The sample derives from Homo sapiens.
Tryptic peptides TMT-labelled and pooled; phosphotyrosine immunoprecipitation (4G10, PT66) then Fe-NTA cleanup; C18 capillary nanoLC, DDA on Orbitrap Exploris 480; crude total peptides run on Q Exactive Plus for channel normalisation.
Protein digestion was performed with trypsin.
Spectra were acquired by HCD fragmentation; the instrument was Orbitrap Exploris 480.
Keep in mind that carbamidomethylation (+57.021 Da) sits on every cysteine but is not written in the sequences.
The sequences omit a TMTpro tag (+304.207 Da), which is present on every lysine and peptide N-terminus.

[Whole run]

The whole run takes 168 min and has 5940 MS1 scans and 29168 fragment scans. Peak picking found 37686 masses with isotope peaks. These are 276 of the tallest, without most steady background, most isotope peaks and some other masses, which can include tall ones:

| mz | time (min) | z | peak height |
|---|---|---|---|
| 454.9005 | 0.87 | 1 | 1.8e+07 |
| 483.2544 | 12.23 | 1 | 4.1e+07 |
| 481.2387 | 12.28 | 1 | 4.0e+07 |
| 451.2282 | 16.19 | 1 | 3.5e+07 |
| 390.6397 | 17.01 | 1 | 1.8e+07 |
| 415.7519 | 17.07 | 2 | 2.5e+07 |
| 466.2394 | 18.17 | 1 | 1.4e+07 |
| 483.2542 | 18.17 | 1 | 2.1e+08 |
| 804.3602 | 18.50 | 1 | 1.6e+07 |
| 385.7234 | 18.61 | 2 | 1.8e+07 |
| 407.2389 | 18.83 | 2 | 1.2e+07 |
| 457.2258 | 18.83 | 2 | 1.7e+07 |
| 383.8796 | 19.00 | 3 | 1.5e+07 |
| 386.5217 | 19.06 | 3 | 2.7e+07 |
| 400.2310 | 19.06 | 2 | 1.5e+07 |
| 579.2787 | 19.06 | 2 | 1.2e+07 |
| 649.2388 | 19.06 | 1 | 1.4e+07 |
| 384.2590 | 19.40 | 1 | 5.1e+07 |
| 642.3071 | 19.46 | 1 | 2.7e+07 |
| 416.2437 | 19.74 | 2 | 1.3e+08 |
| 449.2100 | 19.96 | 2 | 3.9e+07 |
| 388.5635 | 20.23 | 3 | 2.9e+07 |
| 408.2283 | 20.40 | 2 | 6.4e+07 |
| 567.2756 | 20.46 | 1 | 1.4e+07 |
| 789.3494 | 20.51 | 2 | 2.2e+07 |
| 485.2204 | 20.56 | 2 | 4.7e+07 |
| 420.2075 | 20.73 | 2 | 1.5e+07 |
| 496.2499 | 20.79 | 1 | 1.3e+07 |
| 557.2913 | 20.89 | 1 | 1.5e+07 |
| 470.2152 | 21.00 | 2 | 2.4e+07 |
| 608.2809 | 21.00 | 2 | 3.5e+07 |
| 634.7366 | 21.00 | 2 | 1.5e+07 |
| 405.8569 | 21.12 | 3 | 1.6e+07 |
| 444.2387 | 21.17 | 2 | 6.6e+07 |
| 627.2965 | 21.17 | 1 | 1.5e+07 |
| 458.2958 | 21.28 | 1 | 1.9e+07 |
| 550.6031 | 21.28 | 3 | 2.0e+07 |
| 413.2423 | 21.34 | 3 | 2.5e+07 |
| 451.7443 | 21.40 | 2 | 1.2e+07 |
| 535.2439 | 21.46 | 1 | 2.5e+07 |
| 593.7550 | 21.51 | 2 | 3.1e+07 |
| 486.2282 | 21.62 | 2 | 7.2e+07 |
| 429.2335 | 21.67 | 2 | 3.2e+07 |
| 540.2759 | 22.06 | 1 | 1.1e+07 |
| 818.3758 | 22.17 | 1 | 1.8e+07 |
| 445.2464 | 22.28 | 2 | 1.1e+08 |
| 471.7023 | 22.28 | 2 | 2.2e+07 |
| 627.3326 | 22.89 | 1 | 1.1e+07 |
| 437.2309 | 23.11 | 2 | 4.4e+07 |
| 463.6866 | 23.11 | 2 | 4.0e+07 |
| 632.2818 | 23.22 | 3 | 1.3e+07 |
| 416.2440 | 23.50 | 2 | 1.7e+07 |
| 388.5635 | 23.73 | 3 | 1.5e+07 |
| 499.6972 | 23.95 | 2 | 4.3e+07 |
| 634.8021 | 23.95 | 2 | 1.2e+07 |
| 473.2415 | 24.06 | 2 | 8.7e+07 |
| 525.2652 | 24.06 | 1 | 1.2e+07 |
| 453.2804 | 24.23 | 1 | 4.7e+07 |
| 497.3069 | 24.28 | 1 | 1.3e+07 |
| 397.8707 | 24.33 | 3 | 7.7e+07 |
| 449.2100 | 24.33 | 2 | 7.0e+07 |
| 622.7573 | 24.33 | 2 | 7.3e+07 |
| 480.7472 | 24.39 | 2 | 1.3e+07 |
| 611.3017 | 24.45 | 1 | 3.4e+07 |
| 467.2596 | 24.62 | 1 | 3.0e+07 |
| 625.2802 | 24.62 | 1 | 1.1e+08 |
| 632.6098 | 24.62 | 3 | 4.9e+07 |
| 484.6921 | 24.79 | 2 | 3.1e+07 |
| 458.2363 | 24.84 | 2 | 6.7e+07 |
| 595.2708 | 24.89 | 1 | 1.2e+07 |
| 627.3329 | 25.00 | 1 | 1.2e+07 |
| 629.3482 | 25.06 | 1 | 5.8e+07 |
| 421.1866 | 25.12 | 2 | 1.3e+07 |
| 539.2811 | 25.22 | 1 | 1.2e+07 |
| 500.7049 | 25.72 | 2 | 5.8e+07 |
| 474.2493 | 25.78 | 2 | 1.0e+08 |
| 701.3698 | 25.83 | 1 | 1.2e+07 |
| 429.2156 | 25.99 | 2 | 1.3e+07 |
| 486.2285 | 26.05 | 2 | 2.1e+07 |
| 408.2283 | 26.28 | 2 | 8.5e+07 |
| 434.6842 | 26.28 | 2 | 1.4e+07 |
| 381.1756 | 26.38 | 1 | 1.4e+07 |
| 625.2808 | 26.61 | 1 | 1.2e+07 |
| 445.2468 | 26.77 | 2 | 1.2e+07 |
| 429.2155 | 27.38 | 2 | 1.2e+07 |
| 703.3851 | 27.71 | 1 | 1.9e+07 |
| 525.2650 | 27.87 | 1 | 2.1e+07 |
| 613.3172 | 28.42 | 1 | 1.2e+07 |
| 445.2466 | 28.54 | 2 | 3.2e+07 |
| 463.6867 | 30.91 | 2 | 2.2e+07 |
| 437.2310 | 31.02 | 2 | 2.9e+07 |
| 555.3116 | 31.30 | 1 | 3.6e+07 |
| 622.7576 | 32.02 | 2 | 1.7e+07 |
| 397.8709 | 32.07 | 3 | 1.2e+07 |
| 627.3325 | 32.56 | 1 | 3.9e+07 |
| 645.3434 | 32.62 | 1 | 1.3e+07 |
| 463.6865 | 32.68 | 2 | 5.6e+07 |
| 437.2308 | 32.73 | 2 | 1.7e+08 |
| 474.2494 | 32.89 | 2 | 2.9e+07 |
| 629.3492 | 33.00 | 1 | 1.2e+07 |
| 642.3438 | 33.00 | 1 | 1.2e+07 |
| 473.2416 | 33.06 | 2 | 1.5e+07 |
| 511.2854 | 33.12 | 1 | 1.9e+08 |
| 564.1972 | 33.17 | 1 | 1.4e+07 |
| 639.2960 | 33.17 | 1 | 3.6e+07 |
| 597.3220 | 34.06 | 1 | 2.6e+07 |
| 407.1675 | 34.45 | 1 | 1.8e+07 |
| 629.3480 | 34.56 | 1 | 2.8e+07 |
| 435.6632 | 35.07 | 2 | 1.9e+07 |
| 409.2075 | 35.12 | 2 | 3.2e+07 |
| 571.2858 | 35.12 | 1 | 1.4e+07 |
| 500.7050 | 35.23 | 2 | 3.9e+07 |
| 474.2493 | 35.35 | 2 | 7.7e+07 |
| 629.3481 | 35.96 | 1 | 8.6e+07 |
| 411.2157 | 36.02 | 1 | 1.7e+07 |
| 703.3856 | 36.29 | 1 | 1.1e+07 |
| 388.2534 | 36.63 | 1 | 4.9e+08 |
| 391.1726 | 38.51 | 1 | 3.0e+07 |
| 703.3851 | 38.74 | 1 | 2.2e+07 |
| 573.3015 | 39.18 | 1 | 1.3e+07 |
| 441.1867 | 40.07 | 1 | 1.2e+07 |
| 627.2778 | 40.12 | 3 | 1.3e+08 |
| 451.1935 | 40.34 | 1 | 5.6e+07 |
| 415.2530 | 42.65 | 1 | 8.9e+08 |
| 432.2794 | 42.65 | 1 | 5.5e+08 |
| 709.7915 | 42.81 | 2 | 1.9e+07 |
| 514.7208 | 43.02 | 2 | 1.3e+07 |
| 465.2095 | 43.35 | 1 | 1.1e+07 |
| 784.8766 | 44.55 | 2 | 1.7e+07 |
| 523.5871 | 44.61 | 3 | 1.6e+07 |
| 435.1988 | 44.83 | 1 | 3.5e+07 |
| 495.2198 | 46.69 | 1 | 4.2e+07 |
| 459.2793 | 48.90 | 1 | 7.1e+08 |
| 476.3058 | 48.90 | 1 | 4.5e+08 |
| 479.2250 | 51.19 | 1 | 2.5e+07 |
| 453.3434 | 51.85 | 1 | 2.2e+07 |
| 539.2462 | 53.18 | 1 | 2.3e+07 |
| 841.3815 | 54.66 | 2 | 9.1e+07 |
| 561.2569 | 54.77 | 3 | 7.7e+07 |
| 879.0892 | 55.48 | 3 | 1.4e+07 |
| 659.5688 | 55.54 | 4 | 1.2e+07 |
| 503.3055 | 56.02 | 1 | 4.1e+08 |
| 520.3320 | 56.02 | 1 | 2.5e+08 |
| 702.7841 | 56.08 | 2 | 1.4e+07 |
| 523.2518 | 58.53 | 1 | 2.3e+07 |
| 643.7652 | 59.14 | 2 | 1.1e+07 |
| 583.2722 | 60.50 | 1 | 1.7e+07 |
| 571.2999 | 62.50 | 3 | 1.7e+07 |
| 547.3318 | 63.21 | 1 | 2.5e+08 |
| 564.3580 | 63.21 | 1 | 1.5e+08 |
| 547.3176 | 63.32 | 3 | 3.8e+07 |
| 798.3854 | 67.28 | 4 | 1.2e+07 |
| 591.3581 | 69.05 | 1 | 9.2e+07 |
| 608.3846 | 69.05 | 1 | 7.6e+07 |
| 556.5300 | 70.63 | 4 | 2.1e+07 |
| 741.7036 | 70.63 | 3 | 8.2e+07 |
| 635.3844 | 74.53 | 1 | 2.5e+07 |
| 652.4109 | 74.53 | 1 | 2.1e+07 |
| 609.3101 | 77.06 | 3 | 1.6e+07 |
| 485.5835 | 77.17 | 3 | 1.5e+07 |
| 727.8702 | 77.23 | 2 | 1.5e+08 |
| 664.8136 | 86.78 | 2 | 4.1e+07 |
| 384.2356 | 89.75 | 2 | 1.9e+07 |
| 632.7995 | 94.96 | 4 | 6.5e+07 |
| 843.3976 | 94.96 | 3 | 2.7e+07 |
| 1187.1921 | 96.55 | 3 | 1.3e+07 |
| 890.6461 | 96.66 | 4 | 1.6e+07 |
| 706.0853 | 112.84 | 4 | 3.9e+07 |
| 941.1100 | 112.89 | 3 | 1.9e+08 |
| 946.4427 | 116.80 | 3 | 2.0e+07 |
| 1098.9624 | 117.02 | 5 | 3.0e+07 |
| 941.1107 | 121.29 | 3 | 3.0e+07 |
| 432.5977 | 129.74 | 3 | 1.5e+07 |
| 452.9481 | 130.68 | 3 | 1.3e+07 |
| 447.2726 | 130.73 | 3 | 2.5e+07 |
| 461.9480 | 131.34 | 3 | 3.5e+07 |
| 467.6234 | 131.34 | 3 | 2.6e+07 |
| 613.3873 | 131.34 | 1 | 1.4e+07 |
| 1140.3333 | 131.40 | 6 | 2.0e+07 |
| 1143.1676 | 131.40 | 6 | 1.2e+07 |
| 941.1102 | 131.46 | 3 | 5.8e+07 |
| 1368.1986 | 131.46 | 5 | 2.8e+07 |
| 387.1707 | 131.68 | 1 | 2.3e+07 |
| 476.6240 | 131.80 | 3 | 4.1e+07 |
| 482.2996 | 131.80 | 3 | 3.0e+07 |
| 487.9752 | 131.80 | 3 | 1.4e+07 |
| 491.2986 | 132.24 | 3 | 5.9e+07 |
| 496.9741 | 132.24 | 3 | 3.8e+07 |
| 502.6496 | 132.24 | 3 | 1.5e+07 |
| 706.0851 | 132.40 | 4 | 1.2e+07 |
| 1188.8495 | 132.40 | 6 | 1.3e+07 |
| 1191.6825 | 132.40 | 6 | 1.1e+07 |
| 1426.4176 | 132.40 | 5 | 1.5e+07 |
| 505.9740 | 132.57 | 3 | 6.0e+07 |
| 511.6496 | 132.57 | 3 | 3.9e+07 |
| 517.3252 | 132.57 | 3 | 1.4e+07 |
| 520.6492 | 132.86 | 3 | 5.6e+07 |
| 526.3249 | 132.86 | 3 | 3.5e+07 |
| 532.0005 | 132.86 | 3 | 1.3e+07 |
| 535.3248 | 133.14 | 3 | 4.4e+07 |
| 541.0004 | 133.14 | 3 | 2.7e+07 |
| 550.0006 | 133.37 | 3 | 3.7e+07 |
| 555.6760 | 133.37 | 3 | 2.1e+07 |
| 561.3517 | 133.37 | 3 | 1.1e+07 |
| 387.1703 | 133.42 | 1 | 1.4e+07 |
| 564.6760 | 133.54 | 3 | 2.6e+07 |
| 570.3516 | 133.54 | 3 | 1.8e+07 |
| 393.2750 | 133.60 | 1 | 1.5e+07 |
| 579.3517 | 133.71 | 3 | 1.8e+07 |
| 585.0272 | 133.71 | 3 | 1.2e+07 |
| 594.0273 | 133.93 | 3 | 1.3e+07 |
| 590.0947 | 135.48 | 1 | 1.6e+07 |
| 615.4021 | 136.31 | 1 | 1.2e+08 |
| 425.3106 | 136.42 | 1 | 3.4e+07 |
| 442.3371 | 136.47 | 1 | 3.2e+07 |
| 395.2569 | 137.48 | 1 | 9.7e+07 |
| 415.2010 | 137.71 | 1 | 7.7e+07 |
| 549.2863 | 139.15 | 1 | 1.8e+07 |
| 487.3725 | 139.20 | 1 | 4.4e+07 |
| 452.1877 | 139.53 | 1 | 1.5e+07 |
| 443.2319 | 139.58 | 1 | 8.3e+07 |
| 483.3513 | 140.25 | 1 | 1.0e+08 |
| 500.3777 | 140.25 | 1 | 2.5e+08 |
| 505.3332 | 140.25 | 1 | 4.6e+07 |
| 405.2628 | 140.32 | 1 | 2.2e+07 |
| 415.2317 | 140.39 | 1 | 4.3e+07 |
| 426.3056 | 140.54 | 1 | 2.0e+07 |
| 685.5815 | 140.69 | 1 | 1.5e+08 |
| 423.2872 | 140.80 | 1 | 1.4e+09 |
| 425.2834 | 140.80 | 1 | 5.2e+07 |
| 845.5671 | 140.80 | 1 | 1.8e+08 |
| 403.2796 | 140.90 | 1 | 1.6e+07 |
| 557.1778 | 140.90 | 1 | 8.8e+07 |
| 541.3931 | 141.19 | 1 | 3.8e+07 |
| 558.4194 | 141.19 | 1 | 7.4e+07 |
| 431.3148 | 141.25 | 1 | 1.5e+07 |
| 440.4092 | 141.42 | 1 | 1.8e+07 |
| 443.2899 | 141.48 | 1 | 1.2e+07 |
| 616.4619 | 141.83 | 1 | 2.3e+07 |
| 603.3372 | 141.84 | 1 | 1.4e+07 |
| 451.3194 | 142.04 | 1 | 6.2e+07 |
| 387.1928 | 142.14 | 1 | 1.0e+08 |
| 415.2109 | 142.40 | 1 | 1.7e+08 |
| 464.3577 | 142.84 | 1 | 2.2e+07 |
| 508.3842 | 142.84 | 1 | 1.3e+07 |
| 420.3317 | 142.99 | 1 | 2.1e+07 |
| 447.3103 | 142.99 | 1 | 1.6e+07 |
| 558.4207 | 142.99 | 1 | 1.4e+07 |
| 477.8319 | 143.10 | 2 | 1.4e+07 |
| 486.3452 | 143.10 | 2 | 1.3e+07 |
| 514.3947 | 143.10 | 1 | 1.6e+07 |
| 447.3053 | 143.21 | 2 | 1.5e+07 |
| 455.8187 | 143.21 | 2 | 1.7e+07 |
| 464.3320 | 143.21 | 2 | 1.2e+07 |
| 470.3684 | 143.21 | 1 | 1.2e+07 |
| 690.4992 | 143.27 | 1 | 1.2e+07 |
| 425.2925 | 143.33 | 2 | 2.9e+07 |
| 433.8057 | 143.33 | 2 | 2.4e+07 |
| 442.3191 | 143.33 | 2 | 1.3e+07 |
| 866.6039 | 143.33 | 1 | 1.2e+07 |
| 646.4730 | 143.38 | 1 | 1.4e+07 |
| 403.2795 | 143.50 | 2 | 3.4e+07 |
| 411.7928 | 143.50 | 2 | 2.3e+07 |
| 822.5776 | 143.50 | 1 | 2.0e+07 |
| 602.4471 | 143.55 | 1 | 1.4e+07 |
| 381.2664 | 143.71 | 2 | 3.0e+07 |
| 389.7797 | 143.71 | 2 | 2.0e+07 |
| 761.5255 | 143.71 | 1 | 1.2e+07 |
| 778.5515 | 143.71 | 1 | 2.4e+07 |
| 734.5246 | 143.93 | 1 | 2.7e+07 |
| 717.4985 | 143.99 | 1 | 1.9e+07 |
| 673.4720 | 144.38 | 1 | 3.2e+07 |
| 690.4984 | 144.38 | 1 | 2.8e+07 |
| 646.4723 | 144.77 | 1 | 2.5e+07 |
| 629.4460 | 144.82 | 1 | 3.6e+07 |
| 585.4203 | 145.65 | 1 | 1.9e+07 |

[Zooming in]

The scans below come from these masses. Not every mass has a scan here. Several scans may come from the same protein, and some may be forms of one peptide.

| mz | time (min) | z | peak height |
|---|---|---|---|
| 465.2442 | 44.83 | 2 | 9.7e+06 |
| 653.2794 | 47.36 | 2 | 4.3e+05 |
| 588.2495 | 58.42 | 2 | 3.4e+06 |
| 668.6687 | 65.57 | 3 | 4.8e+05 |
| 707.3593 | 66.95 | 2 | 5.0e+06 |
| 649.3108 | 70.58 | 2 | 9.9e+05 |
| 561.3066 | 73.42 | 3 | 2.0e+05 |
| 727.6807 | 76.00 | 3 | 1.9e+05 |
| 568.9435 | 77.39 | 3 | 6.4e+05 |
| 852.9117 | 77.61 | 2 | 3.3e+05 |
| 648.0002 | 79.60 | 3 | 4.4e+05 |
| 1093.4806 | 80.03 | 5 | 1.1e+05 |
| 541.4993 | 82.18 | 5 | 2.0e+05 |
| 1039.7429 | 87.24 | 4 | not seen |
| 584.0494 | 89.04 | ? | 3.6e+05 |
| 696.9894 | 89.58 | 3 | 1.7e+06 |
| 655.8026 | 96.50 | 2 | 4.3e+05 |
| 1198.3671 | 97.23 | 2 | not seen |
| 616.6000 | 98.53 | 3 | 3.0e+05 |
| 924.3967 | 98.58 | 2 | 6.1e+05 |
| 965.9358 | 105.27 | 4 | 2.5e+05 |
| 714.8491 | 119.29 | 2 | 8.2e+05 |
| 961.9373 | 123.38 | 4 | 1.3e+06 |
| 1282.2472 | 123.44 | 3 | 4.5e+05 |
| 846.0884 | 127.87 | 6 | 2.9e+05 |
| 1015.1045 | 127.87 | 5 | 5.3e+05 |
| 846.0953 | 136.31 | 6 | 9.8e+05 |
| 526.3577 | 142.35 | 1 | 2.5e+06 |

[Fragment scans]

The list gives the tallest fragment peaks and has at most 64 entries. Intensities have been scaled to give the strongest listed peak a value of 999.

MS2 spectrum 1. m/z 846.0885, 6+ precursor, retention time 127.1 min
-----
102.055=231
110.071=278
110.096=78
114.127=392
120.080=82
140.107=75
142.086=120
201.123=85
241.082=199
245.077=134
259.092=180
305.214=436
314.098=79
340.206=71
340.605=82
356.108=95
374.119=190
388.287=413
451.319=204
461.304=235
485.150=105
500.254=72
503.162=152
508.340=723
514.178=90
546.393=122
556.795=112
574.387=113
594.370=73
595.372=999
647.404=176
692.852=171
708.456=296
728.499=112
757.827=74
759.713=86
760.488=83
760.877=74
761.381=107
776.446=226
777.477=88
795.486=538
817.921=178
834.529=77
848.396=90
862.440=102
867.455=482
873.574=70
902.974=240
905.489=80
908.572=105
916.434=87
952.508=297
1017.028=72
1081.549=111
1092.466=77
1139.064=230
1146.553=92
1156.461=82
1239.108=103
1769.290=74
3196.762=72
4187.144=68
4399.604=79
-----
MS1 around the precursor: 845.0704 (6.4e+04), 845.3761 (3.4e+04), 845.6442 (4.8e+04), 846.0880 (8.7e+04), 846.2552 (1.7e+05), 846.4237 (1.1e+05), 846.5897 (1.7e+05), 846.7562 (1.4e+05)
Peak annotations:
- 102.055: imm E
- 110.071: imm H
- 201.123: internal IS
- 241.082: internal EE-H2O
- 245.077: internal ED
- 259.092: internal EE
- 305.214: whole tag
- 356.108: internal EED-H2O
- 374.119: internal EED
- 451.319: y1
- 500.254: b7++
- 503.162: internal EDEE
- 508.340: y2
- 546.393: internal KL
- 556.795: b8++
- 595.372: y3
- 647.404: internal DVK
- 692.852: b11++
- 708.456: y4
- 759.713: b19+++
- 760.488: internal DVKL
- 761.381: b12++
- 776.446: internal EDVK
- 777.477: y5-H2O
- 795.486: y5
- 817.921: b13++
- 834.529: y10++
- 862.440: b6
- 867.455: b14++
- 902.974: b15++
- 908.572: y6
- 952.508: b16++
- 1017.028: b17++
- 1081.549: b18++
- 1092.466: b27+++
- 1139.064: b19++
- 1146.553: y25+++
- 1239.108: b21++
Potential peptides: {"CGSGPVHISGQHLVAVEEDAES[Phospho]EDEEEEDVKLLSISGK": "confident, 99%"}
From: Nucleophosmin (NPM1, P06748)

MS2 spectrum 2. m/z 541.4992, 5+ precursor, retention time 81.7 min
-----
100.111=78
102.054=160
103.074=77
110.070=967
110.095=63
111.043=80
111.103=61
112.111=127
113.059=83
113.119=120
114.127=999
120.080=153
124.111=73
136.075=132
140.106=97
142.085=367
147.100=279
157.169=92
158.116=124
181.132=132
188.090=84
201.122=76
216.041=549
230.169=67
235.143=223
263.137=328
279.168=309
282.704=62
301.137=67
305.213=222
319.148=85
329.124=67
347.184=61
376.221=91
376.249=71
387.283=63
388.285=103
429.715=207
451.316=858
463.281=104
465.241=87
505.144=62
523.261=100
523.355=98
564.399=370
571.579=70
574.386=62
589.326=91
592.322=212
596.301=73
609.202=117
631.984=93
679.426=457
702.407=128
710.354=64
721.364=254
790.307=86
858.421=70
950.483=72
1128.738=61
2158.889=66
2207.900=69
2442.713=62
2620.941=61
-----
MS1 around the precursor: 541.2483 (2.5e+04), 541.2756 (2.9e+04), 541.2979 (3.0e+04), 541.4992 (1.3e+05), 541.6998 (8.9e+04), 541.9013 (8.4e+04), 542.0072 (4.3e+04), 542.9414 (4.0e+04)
Peak annotations:
- 102.054: imm E
- 110.070: imm H
- 136.075: imm Y
- 216.041: imm Y(ph)
- 282.704: y2++
- 305.213: whole tag
- 376.249: b1
- 429.715: b5++
- 451.316: y1
- 463.281: b2
- 564.399: y2
- 592.322: b3
- 609.202: internal HY[Phospho]ID
- 679.426: y3
- 702.407: b7++
- 721.364: b4
- 858.421: b5
Potential peptides: {"ASEEHLKQHY[Phospho]IDLK": "confident, 99%"}
From: Putative nucleoside diphosphate kinase (NME2P1, O60361) (or a close relative)

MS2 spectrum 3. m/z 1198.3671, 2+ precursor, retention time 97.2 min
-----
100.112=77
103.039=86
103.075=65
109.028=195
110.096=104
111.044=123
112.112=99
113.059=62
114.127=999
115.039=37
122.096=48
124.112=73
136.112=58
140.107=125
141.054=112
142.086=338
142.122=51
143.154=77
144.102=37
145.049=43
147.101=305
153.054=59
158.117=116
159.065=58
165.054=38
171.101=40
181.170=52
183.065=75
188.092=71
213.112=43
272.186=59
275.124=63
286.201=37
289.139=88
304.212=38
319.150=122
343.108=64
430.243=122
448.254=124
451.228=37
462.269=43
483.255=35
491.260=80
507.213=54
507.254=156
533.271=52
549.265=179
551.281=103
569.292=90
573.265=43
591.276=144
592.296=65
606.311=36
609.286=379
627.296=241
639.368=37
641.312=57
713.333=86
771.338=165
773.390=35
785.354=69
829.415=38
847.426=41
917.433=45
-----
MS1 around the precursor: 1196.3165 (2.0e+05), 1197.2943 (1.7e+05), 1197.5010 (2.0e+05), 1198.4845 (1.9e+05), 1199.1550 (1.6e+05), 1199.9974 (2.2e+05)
Peak annotations: none
Potential peptides: unassigned

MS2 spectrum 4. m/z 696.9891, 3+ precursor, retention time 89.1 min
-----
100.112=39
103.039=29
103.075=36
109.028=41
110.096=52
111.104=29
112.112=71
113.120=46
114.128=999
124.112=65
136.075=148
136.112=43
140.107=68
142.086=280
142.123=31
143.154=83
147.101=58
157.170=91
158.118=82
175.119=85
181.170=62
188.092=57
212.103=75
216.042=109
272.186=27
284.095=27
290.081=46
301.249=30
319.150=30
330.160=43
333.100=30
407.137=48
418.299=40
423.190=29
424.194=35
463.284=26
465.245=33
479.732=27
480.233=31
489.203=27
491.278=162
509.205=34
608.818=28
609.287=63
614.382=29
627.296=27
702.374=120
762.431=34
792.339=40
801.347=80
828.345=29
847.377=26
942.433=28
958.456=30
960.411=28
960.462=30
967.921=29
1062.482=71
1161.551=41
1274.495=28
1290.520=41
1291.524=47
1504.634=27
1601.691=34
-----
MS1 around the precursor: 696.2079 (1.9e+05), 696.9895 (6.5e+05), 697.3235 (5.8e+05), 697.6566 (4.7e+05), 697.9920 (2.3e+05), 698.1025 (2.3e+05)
Peak annotations: none
Potential peptides: no reliable match

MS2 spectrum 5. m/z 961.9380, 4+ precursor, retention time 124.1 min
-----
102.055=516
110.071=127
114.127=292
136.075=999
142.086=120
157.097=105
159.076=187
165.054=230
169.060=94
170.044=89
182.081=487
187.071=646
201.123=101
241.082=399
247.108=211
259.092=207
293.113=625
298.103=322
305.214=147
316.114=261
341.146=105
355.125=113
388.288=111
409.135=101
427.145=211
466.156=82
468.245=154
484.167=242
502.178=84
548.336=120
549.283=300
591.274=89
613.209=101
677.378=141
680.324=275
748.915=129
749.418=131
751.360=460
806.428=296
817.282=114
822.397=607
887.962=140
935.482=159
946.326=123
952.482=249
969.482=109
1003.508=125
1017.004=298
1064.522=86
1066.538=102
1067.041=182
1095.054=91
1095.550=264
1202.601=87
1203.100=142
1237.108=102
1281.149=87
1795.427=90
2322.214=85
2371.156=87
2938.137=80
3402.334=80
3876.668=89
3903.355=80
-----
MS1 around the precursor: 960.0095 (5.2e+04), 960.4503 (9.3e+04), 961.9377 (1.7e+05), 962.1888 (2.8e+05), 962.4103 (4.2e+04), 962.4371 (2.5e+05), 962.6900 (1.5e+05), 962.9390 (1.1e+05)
Peak annotations:
- 102.055: imm E
- 136.075: imm Y
- 157.097: internal VG
- 159.076: internal EG-CO
- 169.060: internal EG-H2O
- 182.081: y1
- 187.071: internal EG
- 241.082: internal EE-H2O
- 259.092: internal EE
- 293.113: y2-H2O
- 298.103: internal EGE-H2O
- 305.214: whole tag
- 316.114: internal EGE
- 548.336: internal KD
- 549.283: b2
- 677.378: internal EKD
- 680.324: b3
- 748.915: b8++
- 749.418: b8++ M+1
- 751.360: b4
- 806.428: b9++
- 822.397: b5
- 887.962: b10++
- 935.482: b6
- 952.482: b11++
- 1017.004: b12++
- 1064.522: b7
- 1066.538: b13++
- 1067.041: b13++ M+1
- 1095.054: b14++
- 1237.108: b17-NH3++
Potential peptides: {"EDMAALEKDYEEVGVDSVEGEGEEEGEEY": "confident, 99%"}
From: Tubulin alpha-1B chain (TUBA1B, P68363) (or a close relative)

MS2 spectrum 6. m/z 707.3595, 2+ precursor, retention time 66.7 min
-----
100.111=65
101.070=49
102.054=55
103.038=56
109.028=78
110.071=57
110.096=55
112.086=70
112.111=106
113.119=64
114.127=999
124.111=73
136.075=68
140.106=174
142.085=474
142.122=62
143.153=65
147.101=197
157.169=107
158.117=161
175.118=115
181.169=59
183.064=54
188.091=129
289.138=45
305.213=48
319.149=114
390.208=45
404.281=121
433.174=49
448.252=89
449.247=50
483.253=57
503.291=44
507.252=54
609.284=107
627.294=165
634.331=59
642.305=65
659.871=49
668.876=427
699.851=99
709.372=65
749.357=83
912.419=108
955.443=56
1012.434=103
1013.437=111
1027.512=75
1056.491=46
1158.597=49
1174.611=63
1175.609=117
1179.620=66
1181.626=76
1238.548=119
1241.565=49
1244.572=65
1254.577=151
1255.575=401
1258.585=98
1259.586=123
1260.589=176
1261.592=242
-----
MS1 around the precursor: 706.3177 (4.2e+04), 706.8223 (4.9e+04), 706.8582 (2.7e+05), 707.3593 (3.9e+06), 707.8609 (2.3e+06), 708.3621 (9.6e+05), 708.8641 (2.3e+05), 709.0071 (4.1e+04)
Peak annotations: none
Potential peptides: none found

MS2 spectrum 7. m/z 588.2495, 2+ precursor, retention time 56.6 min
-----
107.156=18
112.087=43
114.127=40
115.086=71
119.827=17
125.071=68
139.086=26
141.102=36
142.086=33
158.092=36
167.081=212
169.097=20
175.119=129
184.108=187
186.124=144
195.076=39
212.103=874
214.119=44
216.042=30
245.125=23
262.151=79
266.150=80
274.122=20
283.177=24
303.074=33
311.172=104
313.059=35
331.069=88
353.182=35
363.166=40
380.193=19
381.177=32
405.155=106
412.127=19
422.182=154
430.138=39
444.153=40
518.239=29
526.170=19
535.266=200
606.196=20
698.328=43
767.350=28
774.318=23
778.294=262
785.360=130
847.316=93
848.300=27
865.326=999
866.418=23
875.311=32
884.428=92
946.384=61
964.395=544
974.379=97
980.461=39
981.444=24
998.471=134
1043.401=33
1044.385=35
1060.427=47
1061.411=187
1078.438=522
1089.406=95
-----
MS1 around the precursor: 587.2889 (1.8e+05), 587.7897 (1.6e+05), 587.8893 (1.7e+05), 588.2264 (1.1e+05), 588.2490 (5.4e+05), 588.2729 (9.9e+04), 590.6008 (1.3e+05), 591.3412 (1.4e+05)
Peak annotations: none
Potential peptides: no confident match

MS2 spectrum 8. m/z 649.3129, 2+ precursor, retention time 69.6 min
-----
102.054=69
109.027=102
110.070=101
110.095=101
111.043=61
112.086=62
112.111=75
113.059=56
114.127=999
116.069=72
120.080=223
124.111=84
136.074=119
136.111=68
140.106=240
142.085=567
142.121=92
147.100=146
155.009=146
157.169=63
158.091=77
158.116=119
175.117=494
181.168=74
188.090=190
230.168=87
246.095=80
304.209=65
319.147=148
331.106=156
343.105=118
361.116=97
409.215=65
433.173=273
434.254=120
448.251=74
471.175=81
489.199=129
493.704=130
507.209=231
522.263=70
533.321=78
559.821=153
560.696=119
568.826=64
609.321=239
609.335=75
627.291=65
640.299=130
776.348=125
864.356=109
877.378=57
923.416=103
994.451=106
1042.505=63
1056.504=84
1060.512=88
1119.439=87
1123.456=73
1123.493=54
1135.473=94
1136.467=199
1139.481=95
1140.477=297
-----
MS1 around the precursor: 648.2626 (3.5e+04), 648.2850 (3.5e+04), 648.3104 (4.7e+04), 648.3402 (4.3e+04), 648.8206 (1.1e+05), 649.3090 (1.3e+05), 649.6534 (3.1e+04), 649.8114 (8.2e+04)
Peak annotations:
- 102.054: imm E
- 112.086: imm R-NH3
- 120.080: imm F
- 136.074: imm Y
- 158.091: y1-NH3
- 175.117: y1
- 434.254: b1
- 522.263: y4
- 533.321: b2
- 640.299: parent-H2O++
- 776.348: b3
- 864.356: y6
- 923.416: b4
- 994.451: b5
- 1123.493: b6
Potential peptides: {"EVY[Phospho]FAER": "confident, 99%"}
From: Cysteine-rich protein 1 (CRIP1, P50238)

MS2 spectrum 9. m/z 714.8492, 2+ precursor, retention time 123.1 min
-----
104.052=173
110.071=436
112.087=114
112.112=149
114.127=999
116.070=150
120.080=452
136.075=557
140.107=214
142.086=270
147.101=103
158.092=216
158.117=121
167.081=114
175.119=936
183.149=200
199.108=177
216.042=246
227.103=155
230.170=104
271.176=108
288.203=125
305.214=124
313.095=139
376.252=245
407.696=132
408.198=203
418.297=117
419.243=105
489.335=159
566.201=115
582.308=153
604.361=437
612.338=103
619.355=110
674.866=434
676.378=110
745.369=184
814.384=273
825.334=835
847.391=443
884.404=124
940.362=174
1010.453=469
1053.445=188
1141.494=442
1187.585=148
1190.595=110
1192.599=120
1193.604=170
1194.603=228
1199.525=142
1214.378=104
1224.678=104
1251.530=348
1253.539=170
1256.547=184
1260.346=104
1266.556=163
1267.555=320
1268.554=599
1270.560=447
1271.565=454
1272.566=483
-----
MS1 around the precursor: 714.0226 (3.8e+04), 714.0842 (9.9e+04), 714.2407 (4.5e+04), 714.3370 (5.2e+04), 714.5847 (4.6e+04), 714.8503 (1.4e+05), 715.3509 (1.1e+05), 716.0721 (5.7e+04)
Peak annotations:
- 104.052: imm M
- 112.087: imm R-NH3
- 136.075: imm Y
- 158.092: y1-NH3
- 175.119: y1
- 216.042: imm Y(ph)
- 271.176: y2-NH3
- 288.203: y2
- 305.214: whole tag
- 376.252: b1
- 408.198: internal YML
- 419.243: y3
- 489.335: b2
- 582.308: y4
- 604.361: b3
- 825.334: y5
- 847.391: b4
- 940.362: y6
- 1010.453: b5
- 1053.445: y7
- 1141.494: b6
Potential peptides: {"ALDY[Phospho]YMLR": "confident, 98%"}
From: Talin-1 (TLN1, Q9Y490)

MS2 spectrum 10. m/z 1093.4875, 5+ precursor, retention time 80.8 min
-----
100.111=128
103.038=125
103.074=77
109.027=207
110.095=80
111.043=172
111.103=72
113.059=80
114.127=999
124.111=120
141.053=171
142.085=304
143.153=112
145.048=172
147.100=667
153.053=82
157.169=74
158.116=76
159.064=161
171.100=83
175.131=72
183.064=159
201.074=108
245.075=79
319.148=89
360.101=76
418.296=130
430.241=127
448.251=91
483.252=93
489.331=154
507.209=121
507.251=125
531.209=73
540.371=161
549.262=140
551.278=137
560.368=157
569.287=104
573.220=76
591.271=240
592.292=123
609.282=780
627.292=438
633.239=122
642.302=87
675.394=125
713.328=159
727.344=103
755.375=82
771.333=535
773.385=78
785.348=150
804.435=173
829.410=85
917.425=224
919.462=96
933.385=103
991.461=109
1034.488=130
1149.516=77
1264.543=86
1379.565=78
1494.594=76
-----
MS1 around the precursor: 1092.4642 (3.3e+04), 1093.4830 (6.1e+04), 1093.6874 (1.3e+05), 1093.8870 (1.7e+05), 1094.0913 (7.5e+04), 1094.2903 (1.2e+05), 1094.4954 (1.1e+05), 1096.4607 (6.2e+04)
Peak annotations:
- 418.296: b1
- 489.331: b2
- 540.371: y4++
- 560.368: b3
- 675.394: b4
- 804.435: b5
- 919.462: b6
- 1034.488: b7
- 1149.516: b8
- 1264.543: b9
- 1379.565: b10
- 1494.594: b11
Potential peptides: {"LAADEDDDDDDEEDDDEDDDDDDFDDEEAEEKAPVKK": "probable, 90%"}
From: Nucleophosmin (NPM1, P06748)

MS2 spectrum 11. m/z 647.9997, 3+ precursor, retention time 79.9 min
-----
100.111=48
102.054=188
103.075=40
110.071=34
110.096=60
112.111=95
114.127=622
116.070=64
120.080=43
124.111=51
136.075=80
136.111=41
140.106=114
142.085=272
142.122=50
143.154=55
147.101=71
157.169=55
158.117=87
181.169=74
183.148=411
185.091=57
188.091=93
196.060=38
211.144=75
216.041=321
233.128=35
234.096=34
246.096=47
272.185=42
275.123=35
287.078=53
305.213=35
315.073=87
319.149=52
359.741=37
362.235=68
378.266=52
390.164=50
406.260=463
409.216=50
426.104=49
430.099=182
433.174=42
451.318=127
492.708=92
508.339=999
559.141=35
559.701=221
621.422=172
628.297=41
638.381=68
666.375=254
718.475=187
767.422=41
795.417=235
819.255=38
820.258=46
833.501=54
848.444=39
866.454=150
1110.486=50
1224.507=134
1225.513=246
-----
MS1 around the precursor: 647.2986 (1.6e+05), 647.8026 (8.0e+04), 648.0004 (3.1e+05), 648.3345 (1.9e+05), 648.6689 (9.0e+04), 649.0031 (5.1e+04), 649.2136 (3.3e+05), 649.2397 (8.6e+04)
Peak annotations:
- 102.054: imm E
- 136.075: imm Y
- 216.041: imm Y(ph)
- 305.213: whole tag
- 359.741: y4++
- 378.266: a1
- 390.164: internal PYE
- 406.260: b1
- 430.099: internal AY[Phospho]D
- 451.318: y1
- 508.339: y2
- 559.141: internal EAY[Phospho]D
- 621.422: y3
- 638.381: a3
- 666.375: b3
- 718.475: y4
- 767.422: a4
- 795.417: b4
- 819.255: internal PYEAY[Phospho]D
- 833.501: y5
- 848.444: b5-H2O
- 866.454: b5
- 1224.507: b7
Potential peptides: {"TPYEAY[Phospho]DPIGK": "confident, 99%"}
From: Kin of IRRE-like protein 1 (KIRREL1, Q96J84)

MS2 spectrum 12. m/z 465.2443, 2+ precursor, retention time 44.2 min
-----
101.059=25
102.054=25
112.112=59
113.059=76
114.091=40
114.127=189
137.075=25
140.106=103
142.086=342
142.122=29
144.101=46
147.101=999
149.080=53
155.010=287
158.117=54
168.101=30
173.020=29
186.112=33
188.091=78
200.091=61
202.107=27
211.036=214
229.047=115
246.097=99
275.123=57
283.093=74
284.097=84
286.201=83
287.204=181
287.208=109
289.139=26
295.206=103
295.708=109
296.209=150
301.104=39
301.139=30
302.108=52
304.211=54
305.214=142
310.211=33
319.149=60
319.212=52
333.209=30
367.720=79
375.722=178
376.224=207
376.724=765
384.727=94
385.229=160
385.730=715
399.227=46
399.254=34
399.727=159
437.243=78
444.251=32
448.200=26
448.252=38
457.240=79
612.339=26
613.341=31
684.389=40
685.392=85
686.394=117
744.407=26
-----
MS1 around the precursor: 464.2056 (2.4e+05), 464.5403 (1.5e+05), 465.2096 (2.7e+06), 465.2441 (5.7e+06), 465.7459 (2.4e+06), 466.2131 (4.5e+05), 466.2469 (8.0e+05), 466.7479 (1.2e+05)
Peak annotations: none
Potential peptides: no reliable match

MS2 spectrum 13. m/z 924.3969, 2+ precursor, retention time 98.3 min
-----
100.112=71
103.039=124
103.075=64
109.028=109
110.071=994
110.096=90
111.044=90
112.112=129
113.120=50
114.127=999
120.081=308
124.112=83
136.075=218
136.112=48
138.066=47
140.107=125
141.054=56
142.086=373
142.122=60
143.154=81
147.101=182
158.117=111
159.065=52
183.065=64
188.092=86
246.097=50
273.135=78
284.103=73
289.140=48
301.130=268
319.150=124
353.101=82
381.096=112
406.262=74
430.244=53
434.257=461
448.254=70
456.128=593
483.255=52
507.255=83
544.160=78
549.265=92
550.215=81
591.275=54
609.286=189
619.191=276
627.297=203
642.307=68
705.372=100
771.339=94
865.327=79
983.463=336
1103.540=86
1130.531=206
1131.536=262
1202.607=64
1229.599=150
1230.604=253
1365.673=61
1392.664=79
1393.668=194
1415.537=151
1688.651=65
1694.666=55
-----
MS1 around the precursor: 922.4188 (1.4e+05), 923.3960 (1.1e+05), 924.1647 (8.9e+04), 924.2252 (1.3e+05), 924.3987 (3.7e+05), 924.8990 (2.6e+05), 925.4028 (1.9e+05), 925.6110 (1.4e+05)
Peak annotations:
- 110.071: imm H
- 120.081: imm F
- 136.075: imm Y
- 406.262: a1
- 434.257: b1
- 456.128: y3
- 544.160: internal YHY[Phospho]
- 550.215: internal PSSYD
- 619.191: y4
- 705.372: b4
- 865.327: y6
- 983.463: b6
- 1130.531: b7
- 1131.536: b7 M+1
- 1229.599: b8
- 1392.664: b9
Potential peptides: {"EPSSYDFVYHY[Phospho]G": "confident, 99%"}
From: Engulfment and cell motility protein 2 (ELMO2, Q96JJ3)

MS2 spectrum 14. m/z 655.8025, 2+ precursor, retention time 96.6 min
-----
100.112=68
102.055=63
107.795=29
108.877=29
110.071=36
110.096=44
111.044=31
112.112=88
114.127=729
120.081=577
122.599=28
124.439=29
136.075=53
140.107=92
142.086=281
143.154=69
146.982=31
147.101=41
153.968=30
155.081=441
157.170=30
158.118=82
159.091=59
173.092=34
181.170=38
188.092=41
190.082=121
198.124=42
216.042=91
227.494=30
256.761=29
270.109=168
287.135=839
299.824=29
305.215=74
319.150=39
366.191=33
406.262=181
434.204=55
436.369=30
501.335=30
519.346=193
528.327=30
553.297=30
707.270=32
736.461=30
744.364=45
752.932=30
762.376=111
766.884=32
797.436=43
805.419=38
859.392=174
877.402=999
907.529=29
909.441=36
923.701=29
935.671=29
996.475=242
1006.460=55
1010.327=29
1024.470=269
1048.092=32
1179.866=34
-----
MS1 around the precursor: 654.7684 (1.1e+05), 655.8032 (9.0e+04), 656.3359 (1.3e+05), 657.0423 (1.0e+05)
Peak annotations:
- 120.081: imm F
- 136.075: imm Y
- 155.081: internal PG
- 190.082: y2
- 216.042: imm Y(ph)
- 270.109: y3-NH3
- 287.135: y3
- 305.215: whole tag
- 406.262: b1
- 434.204: y4
- 501.335: b2-H2O
- 519.346: b2
- 744.364: b3-H2O
- 762.376: b3
- 859.392: b4-H2O
- 877.402: b4
- 996.475: a5
- 1006.460: b5-H2O
- 1024.470: b5
Potential peptides: {"TLY[Phospho]DFPGN": "confident, 99%"}
From: Crk-like protein (CRKL, P46109)

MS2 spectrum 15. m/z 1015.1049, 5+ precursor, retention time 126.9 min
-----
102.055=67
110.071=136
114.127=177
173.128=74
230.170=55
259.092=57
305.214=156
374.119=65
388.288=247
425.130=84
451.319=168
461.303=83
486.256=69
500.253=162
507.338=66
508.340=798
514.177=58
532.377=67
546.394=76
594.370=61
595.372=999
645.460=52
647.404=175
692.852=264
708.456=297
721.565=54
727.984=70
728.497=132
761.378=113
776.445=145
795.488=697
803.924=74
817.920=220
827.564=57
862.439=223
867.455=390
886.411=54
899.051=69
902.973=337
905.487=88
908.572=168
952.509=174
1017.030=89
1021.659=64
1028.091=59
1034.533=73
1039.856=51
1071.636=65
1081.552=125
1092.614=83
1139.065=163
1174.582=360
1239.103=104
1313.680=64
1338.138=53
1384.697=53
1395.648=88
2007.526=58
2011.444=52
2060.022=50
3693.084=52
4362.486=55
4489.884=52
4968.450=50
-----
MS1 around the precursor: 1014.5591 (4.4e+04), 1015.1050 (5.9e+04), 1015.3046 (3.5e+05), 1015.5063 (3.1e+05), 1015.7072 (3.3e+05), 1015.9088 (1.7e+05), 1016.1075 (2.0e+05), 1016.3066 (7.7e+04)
The same neutral mass as scan 1, at another charge and at about the same time. Shared peaks include scan 1's b19++, b21++, y1, y2, y3, y4, y5 and y6.
Peak annotations:
- 102.055: imm E
- 110.071: imm H
- 259.092: internal EE
- 305.214: whole tag
- 374.119: internal EED
- 451.319: y1
- 500.253: b7++
- 508.340: y2
- 532.377: internal VK
- 546.394: internal KL
- 595.372: y3
- 645.460: internal VKL
- 647.404: internal DVK
- 692.852: b11++
- 708.456: y4
- 761.378: b12++
- 776.445: internal EDVK
- 795.488: y5
- 817.920: b13++
- 862.439: b6
- 867.455: b14++
- 899.051: y11++
- 902.973: b15++
- 908.572: y6
- 952.509: b16++
- 1017.030: b17++
- 1021.659: y7
- 1028.091: y13++
- 1081.552: b18++
- 1092.614: y14++
- 1139.065: b19++
- 1174.582: b20++
- 1239.103: b21++
- 1313.680: y18-H3PO4++
- 1338.138: b23-H3PO4++
- 1384.697: b11
- 1395.648: b24-H3PO4++
Potential peptides: {"CGSGPVHISGQHLVAVEEDAES[Phospho]EDEEEEDVKLLSISGK": "confident, 99%"}
From: Nucleophosmin (NPM1, P06748)

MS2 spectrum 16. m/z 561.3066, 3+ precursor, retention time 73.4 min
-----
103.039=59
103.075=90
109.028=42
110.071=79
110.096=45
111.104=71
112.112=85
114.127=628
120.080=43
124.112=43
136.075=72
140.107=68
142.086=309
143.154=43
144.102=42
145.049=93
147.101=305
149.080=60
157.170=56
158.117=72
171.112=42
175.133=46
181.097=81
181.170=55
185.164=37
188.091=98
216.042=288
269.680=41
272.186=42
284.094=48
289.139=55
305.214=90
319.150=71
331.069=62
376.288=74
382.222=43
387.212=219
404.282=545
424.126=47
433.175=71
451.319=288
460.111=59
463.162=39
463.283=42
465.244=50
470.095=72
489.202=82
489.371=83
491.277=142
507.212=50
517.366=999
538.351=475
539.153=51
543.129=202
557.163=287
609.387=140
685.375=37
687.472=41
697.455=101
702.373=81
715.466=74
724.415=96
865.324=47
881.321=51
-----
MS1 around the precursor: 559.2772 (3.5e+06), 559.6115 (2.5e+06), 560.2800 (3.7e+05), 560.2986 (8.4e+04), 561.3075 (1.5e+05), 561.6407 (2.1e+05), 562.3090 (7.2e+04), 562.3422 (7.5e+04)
Peak annotations:
- 136.075: imm Y
- 216.042: imm Y(ph)
- 269.680: y2++
- 305.214: whole tag
- 376.288: a1
- 404.282: b1
- 451.319: y1
- 460.111: internal TY[Phospho]D
- 489.371: a2
- 517.366: b2
- 538.351: y2
- 557.163: internal PTY[Phospho]D
- 609.387: y3
- 687.472: a4
- 697.455: b4-H2O
- 715.466: b4
- 724.415: y4
Potential peptides: {"VLPTY[Phospho]DASK": "probable, 95%"}
From: Filamin-B (FLNB, O75369)

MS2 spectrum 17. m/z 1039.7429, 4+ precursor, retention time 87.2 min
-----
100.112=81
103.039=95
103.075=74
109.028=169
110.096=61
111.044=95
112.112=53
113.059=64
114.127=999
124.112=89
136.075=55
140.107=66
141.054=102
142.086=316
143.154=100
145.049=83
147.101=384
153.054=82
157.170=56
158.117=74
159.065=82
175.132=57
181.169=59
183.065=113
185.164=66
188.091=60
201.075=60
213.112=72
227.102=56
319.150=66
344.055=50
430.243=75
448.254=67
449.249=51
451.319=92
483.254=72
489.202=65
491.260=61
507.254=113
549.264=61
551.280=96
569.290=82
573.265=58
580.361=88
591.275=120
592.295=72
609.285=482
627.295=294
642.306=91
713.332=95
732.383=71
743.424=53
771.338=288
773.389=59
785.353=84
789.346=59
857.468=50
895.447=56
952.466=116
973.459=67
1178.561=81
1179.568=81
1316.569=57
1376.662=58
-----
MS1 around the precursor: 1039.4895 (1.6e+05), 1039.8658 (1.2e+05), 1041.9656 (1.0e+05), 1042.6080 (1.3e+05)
Peak annotations:
- 136.075: imm Y
- 451.319: y1
- 580.361: y2
- 732.383: b5
- 743.424: y3
- 857.468: y4
- 895.447: b6
- 952.466: b7
- 1178.561: b9
- 1179.568: b9 M+1
- 1316.569: y7
- 1376.662: b11
Potential peptides: {"GPASDYGPEPTPPGPAAPAGTDTTSQLSY[Phospho]ENYEK with an M+2 precursor": "probable, 90%"}
From: Kin of IRRE-like protein 1 (KIRREL1, Q96J84)

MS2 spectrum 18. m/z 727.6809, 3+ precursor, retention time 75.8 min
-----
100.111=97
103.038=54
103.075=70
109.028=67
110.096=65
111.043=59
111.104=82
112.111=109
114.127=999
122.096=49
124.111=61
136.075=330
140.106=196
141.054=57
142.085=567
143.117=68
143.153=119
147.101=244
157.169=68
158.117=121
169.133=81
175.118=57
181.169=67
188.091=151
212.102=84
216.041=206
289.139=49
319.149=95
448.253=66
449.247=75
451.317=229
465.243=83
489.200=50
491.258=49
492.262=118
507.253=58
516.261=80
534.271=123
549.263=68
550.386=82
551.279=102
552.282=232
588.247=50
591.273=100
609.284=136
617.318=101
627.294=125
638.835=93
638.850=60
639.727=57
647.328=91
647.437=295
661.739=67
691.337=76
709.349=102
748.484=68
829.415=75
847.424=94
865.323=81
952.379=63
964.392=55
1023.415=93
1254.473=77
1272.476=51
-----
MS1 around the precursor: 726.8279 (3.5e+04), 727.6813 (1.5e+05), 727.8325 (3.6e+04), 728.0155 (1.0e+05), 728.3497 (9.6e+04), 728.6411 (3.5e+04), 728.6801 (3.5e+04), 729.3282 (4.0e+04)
Peak annotations:
- 136.075: imm Y
- 216.041: imm Y(ph)
- 451.317: y1
- 550.386: y2
- 551.279: b2
- 647.437: y3
- 691.337: b4-H2O
- 709.349: b4
- 748.484: y4
- 952.379: b5
- 1023.415: b6
Potential peptides: {"MDGTY[Phospho]ACSYTPVK": "confident, 98%"}
From: Filamin-B (FLNB, O75369)

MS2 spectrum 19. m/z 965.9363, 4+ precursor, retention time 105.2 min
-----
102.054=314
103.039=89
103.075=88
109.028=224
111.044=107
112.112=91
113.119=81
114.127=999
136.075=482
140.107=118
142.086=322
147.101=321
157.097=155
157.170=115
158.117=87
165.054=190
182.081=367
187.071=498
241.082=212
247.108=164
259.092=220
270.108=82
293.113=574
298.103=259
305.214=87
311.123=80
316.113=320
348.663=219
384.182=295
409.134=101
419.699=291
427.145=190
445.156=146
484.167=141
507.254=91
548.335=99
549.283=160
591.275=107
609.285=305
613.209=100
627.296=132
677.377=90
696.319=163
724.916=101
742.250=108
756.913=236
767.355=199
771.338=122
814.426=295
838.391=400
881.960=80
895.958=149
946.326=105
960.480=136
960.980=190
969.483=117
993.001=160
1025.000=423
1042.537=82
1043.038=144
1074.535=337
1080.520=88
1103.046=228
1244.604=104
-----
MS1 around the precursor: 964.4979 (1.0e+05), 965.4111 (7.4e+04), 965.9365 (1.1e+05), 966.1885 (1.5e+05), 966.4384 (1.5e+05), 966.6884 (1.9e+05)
Compared with scan 5, this peptide measures about 15.99 Da heavier. Shared peaks include that scan's b2 and y1. Shifted by that mass, divided by the ion's charge: scan 5's b3 to 696.319, b4 to 767.355, b5 to 838.391, b7 to 1080.520, b8++ to 756.913.
Peak annotations:
- 102.054: imm E
- 136.075: imm Y
- 182.081: y1
- 293.113: y2-H2O
- 298.103: internal EGE-H2O
- 305.214: whole tag
- 311.123: y2
- 316.113: internal EGE
- 445.156: internal EGEE
- 549.283: b2
- 677.377: internal EKD
- 696.319: b3
- 756.913: b8++
- 767.355: b4
- 814.426: b9++
- 838.391: b5
- 895.958: b10++
- 960.480: b11++
- 960.980: b11++ M+1
- 1025.000: b12++
- 1074.535: b13++
- 1080.520: b7
- 1103.046: b14++
- 1244.604: b17-H2O++
Potential peptides: {"EDM[Oxidation]AALEKDYEEVGVDSVEGEGEEEGEEY": "confident, 99%"}
From: Tubulin alpha-1B chain (TUBA1B, P68363) (or a close relative)

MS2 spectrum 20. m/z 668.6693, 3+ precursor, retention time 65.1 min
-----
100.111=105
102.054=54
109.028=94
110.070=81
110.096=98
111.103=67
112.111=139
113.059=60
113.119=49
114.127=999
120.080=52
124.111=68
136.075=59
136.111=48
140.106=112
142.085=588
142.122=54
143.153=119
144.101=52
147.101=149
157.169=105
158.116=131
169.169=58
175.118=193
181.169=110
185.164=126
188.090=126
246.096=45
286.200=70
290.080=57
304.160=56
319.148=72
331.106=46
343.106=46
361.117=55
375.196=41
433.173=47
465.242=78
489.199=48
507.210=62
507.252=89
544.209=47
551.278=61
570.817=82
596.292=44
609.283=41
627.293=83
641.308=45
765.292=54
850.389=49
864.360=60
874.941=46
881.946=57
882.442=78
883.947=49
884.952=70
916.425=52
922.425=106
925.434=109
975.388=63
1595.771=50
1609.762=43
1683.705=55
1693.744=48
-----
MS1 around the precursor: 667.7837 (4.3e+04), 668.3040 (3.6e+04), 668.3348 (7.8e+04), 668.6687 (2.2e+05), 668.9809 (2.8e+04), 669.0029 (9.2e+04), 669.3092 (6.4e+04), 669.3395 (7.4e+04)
Peak annotations:
- 102.054: imm E
- 120.080: imm F
- 136.075: imm Y
- 175.118: y1
- 304.160: y2
- 375.196: y3
- 465.242: b1
- 570.817: b4++
- 765.292: y5
- 864.360: y6
- 975.388: y7-H2O
Potential peptides: {"CNKEVY[Phospho]FAER": "probable, 90%"}
From: Cysteine-rich protein 1 (CRIP1, P50238)

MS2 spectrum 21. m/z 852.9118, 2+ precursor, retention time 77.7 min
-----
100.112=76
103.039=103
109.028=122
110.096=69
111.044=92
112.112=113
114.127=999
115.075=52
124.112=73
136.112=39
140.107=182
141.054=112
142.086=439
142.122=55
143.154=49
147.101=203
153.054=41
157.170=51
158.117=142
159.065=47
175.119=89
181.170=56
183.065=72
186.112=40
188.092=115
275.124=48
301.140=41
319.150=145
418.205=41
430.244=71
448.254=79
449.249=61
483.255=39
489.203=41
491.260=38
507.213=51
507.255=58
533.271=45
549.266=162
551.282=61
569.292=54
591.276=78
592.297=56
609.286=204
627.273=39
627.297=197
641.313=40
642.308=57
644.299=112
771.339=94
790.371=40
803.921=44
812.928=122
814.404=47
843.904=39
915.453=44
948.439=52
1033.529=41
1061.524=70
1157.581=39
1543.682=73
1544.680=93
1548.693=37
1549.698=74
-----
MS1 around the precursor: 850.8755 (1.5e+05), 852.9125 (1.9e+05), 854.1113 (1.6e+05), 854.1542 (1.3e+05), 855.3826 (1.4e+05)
Peak annotations:
- 175.119: y1
- 418.205: y3
- 627.273: y5-NH3
- 644.299: y5
- 790.371: b3
- 803.921: parent-H3PO4++
- 814.404: y7
- 843.904: parent-H2O++
- 915.453: y8
- 948.439: b5
- 1033.529: a6
- 1061.524: b6
- 1157.581: y10
Potential peptides: {"Y[Phospho]ELTGLPEQDR": "probable, 90%"}
From: Isoform 4 of Tyrosine-protein kinase ABL2 (ABL2, P42684-4)

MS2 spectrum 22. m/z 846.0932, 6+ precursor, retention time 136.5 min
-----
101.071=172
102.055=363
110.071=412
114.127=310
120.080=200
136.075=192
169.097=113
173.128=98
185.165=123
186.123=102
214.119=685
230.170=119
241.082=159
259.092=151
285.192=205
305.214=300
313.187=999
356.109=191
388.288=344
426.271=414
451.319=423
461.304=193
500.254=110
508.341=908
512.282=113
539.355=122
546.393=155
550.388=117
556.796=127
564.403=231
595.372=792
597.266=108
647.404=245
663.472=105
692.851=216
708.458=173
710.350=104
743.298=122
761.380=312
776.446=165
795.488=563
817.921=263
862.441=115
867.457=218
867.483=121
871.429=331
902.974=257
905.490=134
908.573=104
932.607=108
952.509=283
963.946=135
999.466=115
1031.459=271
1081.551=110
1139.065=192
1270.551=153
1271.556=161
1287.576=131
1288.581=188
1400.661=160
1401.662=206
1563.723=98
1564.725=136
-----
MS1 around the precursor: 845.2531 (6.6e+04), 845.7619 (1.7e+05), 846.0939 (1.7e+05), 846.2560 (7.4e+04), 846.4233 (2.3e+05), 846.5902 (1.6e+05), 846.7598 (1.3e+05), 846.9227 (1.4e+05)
Same neutral mass as scan 15, at another charge, but 10 min later. The peaks in common include scan 15's b18++, b19++, y1, y2, y3, y4, y5 and y6.
Peak annotations:
- 101.071: imm Q
- 102.055: imm E
- 110.071: imm H
- 305.214: whole tag
- 451.319: y1
- 500.254: b7++
- 508.341: y2
- 556.796: b8++
- 595.372: y3
- 647.404: internal DVK
- 692.851: b11++
- 708.458: y4
- 761.380: b12++
- 776.446: internal EDVK
- 795.488: y5
- 817.921: b13++
- 862.441: b6
- 867.457: b14++
- 902.974: b15++
- 908.573: y6
- 952.509: b16++
- 1081.551: b18++
- 1139.065: b19++
Potential peptides: {"CGSGPVHISGQHLVAVEEDAES[Phospho]EDEEEEDVKLLSISGK": "probable, 90%"}
From: Nucleophosmin (NPM1, P06748)

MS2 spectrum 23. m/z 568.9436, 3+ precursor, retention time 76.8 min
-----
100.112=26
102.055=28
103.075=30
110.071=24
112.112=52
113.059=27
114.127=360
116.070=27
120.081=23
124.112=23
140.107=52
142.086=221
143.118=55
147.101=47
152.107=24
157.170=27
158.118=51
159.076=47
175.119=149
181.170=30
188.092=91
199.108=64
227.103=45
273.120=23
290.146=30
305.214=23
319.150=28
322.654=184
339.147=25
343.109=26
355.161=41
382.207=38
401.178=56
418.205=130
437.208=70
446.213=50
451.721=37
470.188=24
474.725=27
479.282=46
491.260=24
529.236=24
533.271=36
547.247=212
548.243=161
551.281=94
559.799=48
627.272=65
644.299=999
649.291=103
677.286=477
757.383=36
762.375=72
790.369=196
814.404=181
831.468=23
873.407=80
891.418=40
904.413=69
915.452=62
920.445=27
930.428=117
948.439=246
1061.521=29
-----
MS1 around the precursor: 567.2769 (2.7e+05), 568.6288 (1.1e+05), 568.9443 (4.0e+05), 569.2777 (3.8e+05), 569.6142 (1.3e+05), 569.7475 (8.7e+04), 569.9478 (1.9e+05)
The same neutral mass as scan 21, in a different charge state. Shared peaks include scan 21's b3, b5, b6, y1, y3, y5, y7 and y8.
Peak annotations:
- 102.055: imm E
- 159.076: internal TG
- 175.119: y1
- 199.108: internal PE-CO
- 227.103: internal PE
- 273.120: y2-NH3
- 290.146: y2
- 305.214: whole tag
- 322.654: y5++
- 355.161: internal PEQ
- 401.178: y3-NH3
- 418.205: y3
- 470.188: internal PEQD
- 529.236: y4-H2O
- 547.247: y4
- 548.243: b1
- 627.272: y5-NH3
- 644.299: y5
- 649.291: a2
- 677.286: b2
- 757.383: y6
- 762.375: a3
- 790.369: b3
- 814.404: y7
- 873.407: b4-H2O
- 891.418: b4
- 915.452: y8
- 920.445: a5
- 930.428: b5-H2O
- 948.439: b5
- 1061.521: b6
Potential peptides: {"Y[Phospho]ELTGLPEQDR": "confident, 99%"}
From: Isoform 4 of Tyrosine-protein kinase ABL2 (ABL2, P42684-4)

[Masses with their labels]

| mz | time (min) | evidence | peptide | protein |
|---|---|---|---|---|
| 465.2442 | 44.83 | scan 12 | unknown | - |
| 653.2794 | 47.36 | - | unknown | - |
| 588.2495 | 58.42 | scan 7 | unknown | - |
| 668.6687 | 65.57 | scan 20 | CNKEVY[Phospho]FAER | CRIP1 |
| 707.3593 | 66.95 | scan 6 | unknown | - |
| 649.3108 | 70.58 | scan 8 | EVY[Phospho]FAER | CRIP1 |
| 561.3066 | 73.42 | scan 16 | VLPTY[Phospho]DASK | FLNB |
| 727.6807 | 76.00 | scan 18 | MDGTY[Phospho]ACSYTPVK | FLNB |
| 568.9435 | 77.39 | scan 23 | Y[Phospho]ELTGLPEQDR | ABL2 |
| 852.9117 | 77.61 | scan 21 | Y[Phospho]ELTGLPEQDR | ABL2 |
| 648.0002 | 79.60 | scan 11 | TPYEAY[Phospho]DPIGK | KIRREL1 |
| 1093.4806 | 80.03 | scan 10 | LAADEDDDDDDEEDDDEDDDDDDFDDEEAEEKAPVKK | NPM1 |
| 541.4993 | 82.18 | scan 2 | ASEEHLKQHY[Phospho]IDLK | NME2P1 (or a close relative) |
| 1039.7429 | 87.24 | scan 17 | GPASDYGPEPTPPGPAAPAGTDTTSQLSY[Phospho]ENYEK with an M+2 precursor | KIRREL1 |
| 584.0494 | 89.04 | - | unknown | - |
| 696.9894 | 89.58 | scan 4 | unknown | - |
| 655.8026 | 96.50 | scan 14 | TLY[Phospho]DFPGN | CRKL |
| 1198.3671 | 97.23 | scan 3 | unknown | - |
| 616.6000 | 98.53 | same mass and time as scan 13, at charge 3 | EPSSYDFVYHY[Phospho]G | ELMO2 |
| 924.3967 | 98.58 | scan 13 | EPSSYDFVYHY[Phospho]G | ELMO2 |
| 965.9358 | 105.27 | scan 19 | EDM[Oxidation]AALEKDYEEVGVDSVEGEGEEEGEEY | TUBA1B (or a close relative) |
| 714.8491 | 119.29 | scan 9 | ALDY[Phospho]YMLR | TLN1 |
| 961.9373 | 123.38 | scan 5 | EDMAALEKDYEEVGVDSVEGEGEEEGEEY | TUBA1B (or a close relative) |
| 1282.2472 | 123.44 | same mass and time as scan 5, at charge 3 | EDMAALEKDYEEVGVDSVEGEGEEEGEEY | TUBA1B (or a close relative) |
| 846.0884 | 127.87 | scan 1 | CGSGPVHISGQHLVAVEEDAES[Phospho]EDEEEEDVKLLSISGK | NPM1 |
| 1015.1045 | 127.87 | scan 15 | CGSGPVHISGQHLVAVEEDAES[Phospho]EDEEEEDVKLLSISGK | NPM1 |
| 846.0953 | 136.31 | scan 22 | CGSGPVHISGQHLVAVEEDAES[Phospho]EDEEEEDVKLLSISGK | NPM1 |
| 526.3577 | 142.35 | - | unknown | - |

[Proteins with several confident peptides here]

- Scans 1, 10, 15 and 22: 2 peptides of Nucleophosmin (NPM1, P06748). These scans cover residues 104-141 and 158-194 of its 294 residues.
- Scans 8 and 20: 2 peptides of Cysteine-rich protein 1 (CRIP1, P50238). These scans cover residues 7-16 of its 77 residues.
- Scans 11 and 17: 2 peptides of Kin of IRRE-like protein 1 (KIRREL1, Q96J84). These scans cover residues 656-689 and 719-729 of its 757 residues.
- Scans 16 and 18: 2 peptides of Filamin-B (FLNB, O75369). These scans cover residues 700-712 and 1511-1519 of its 2602 residues.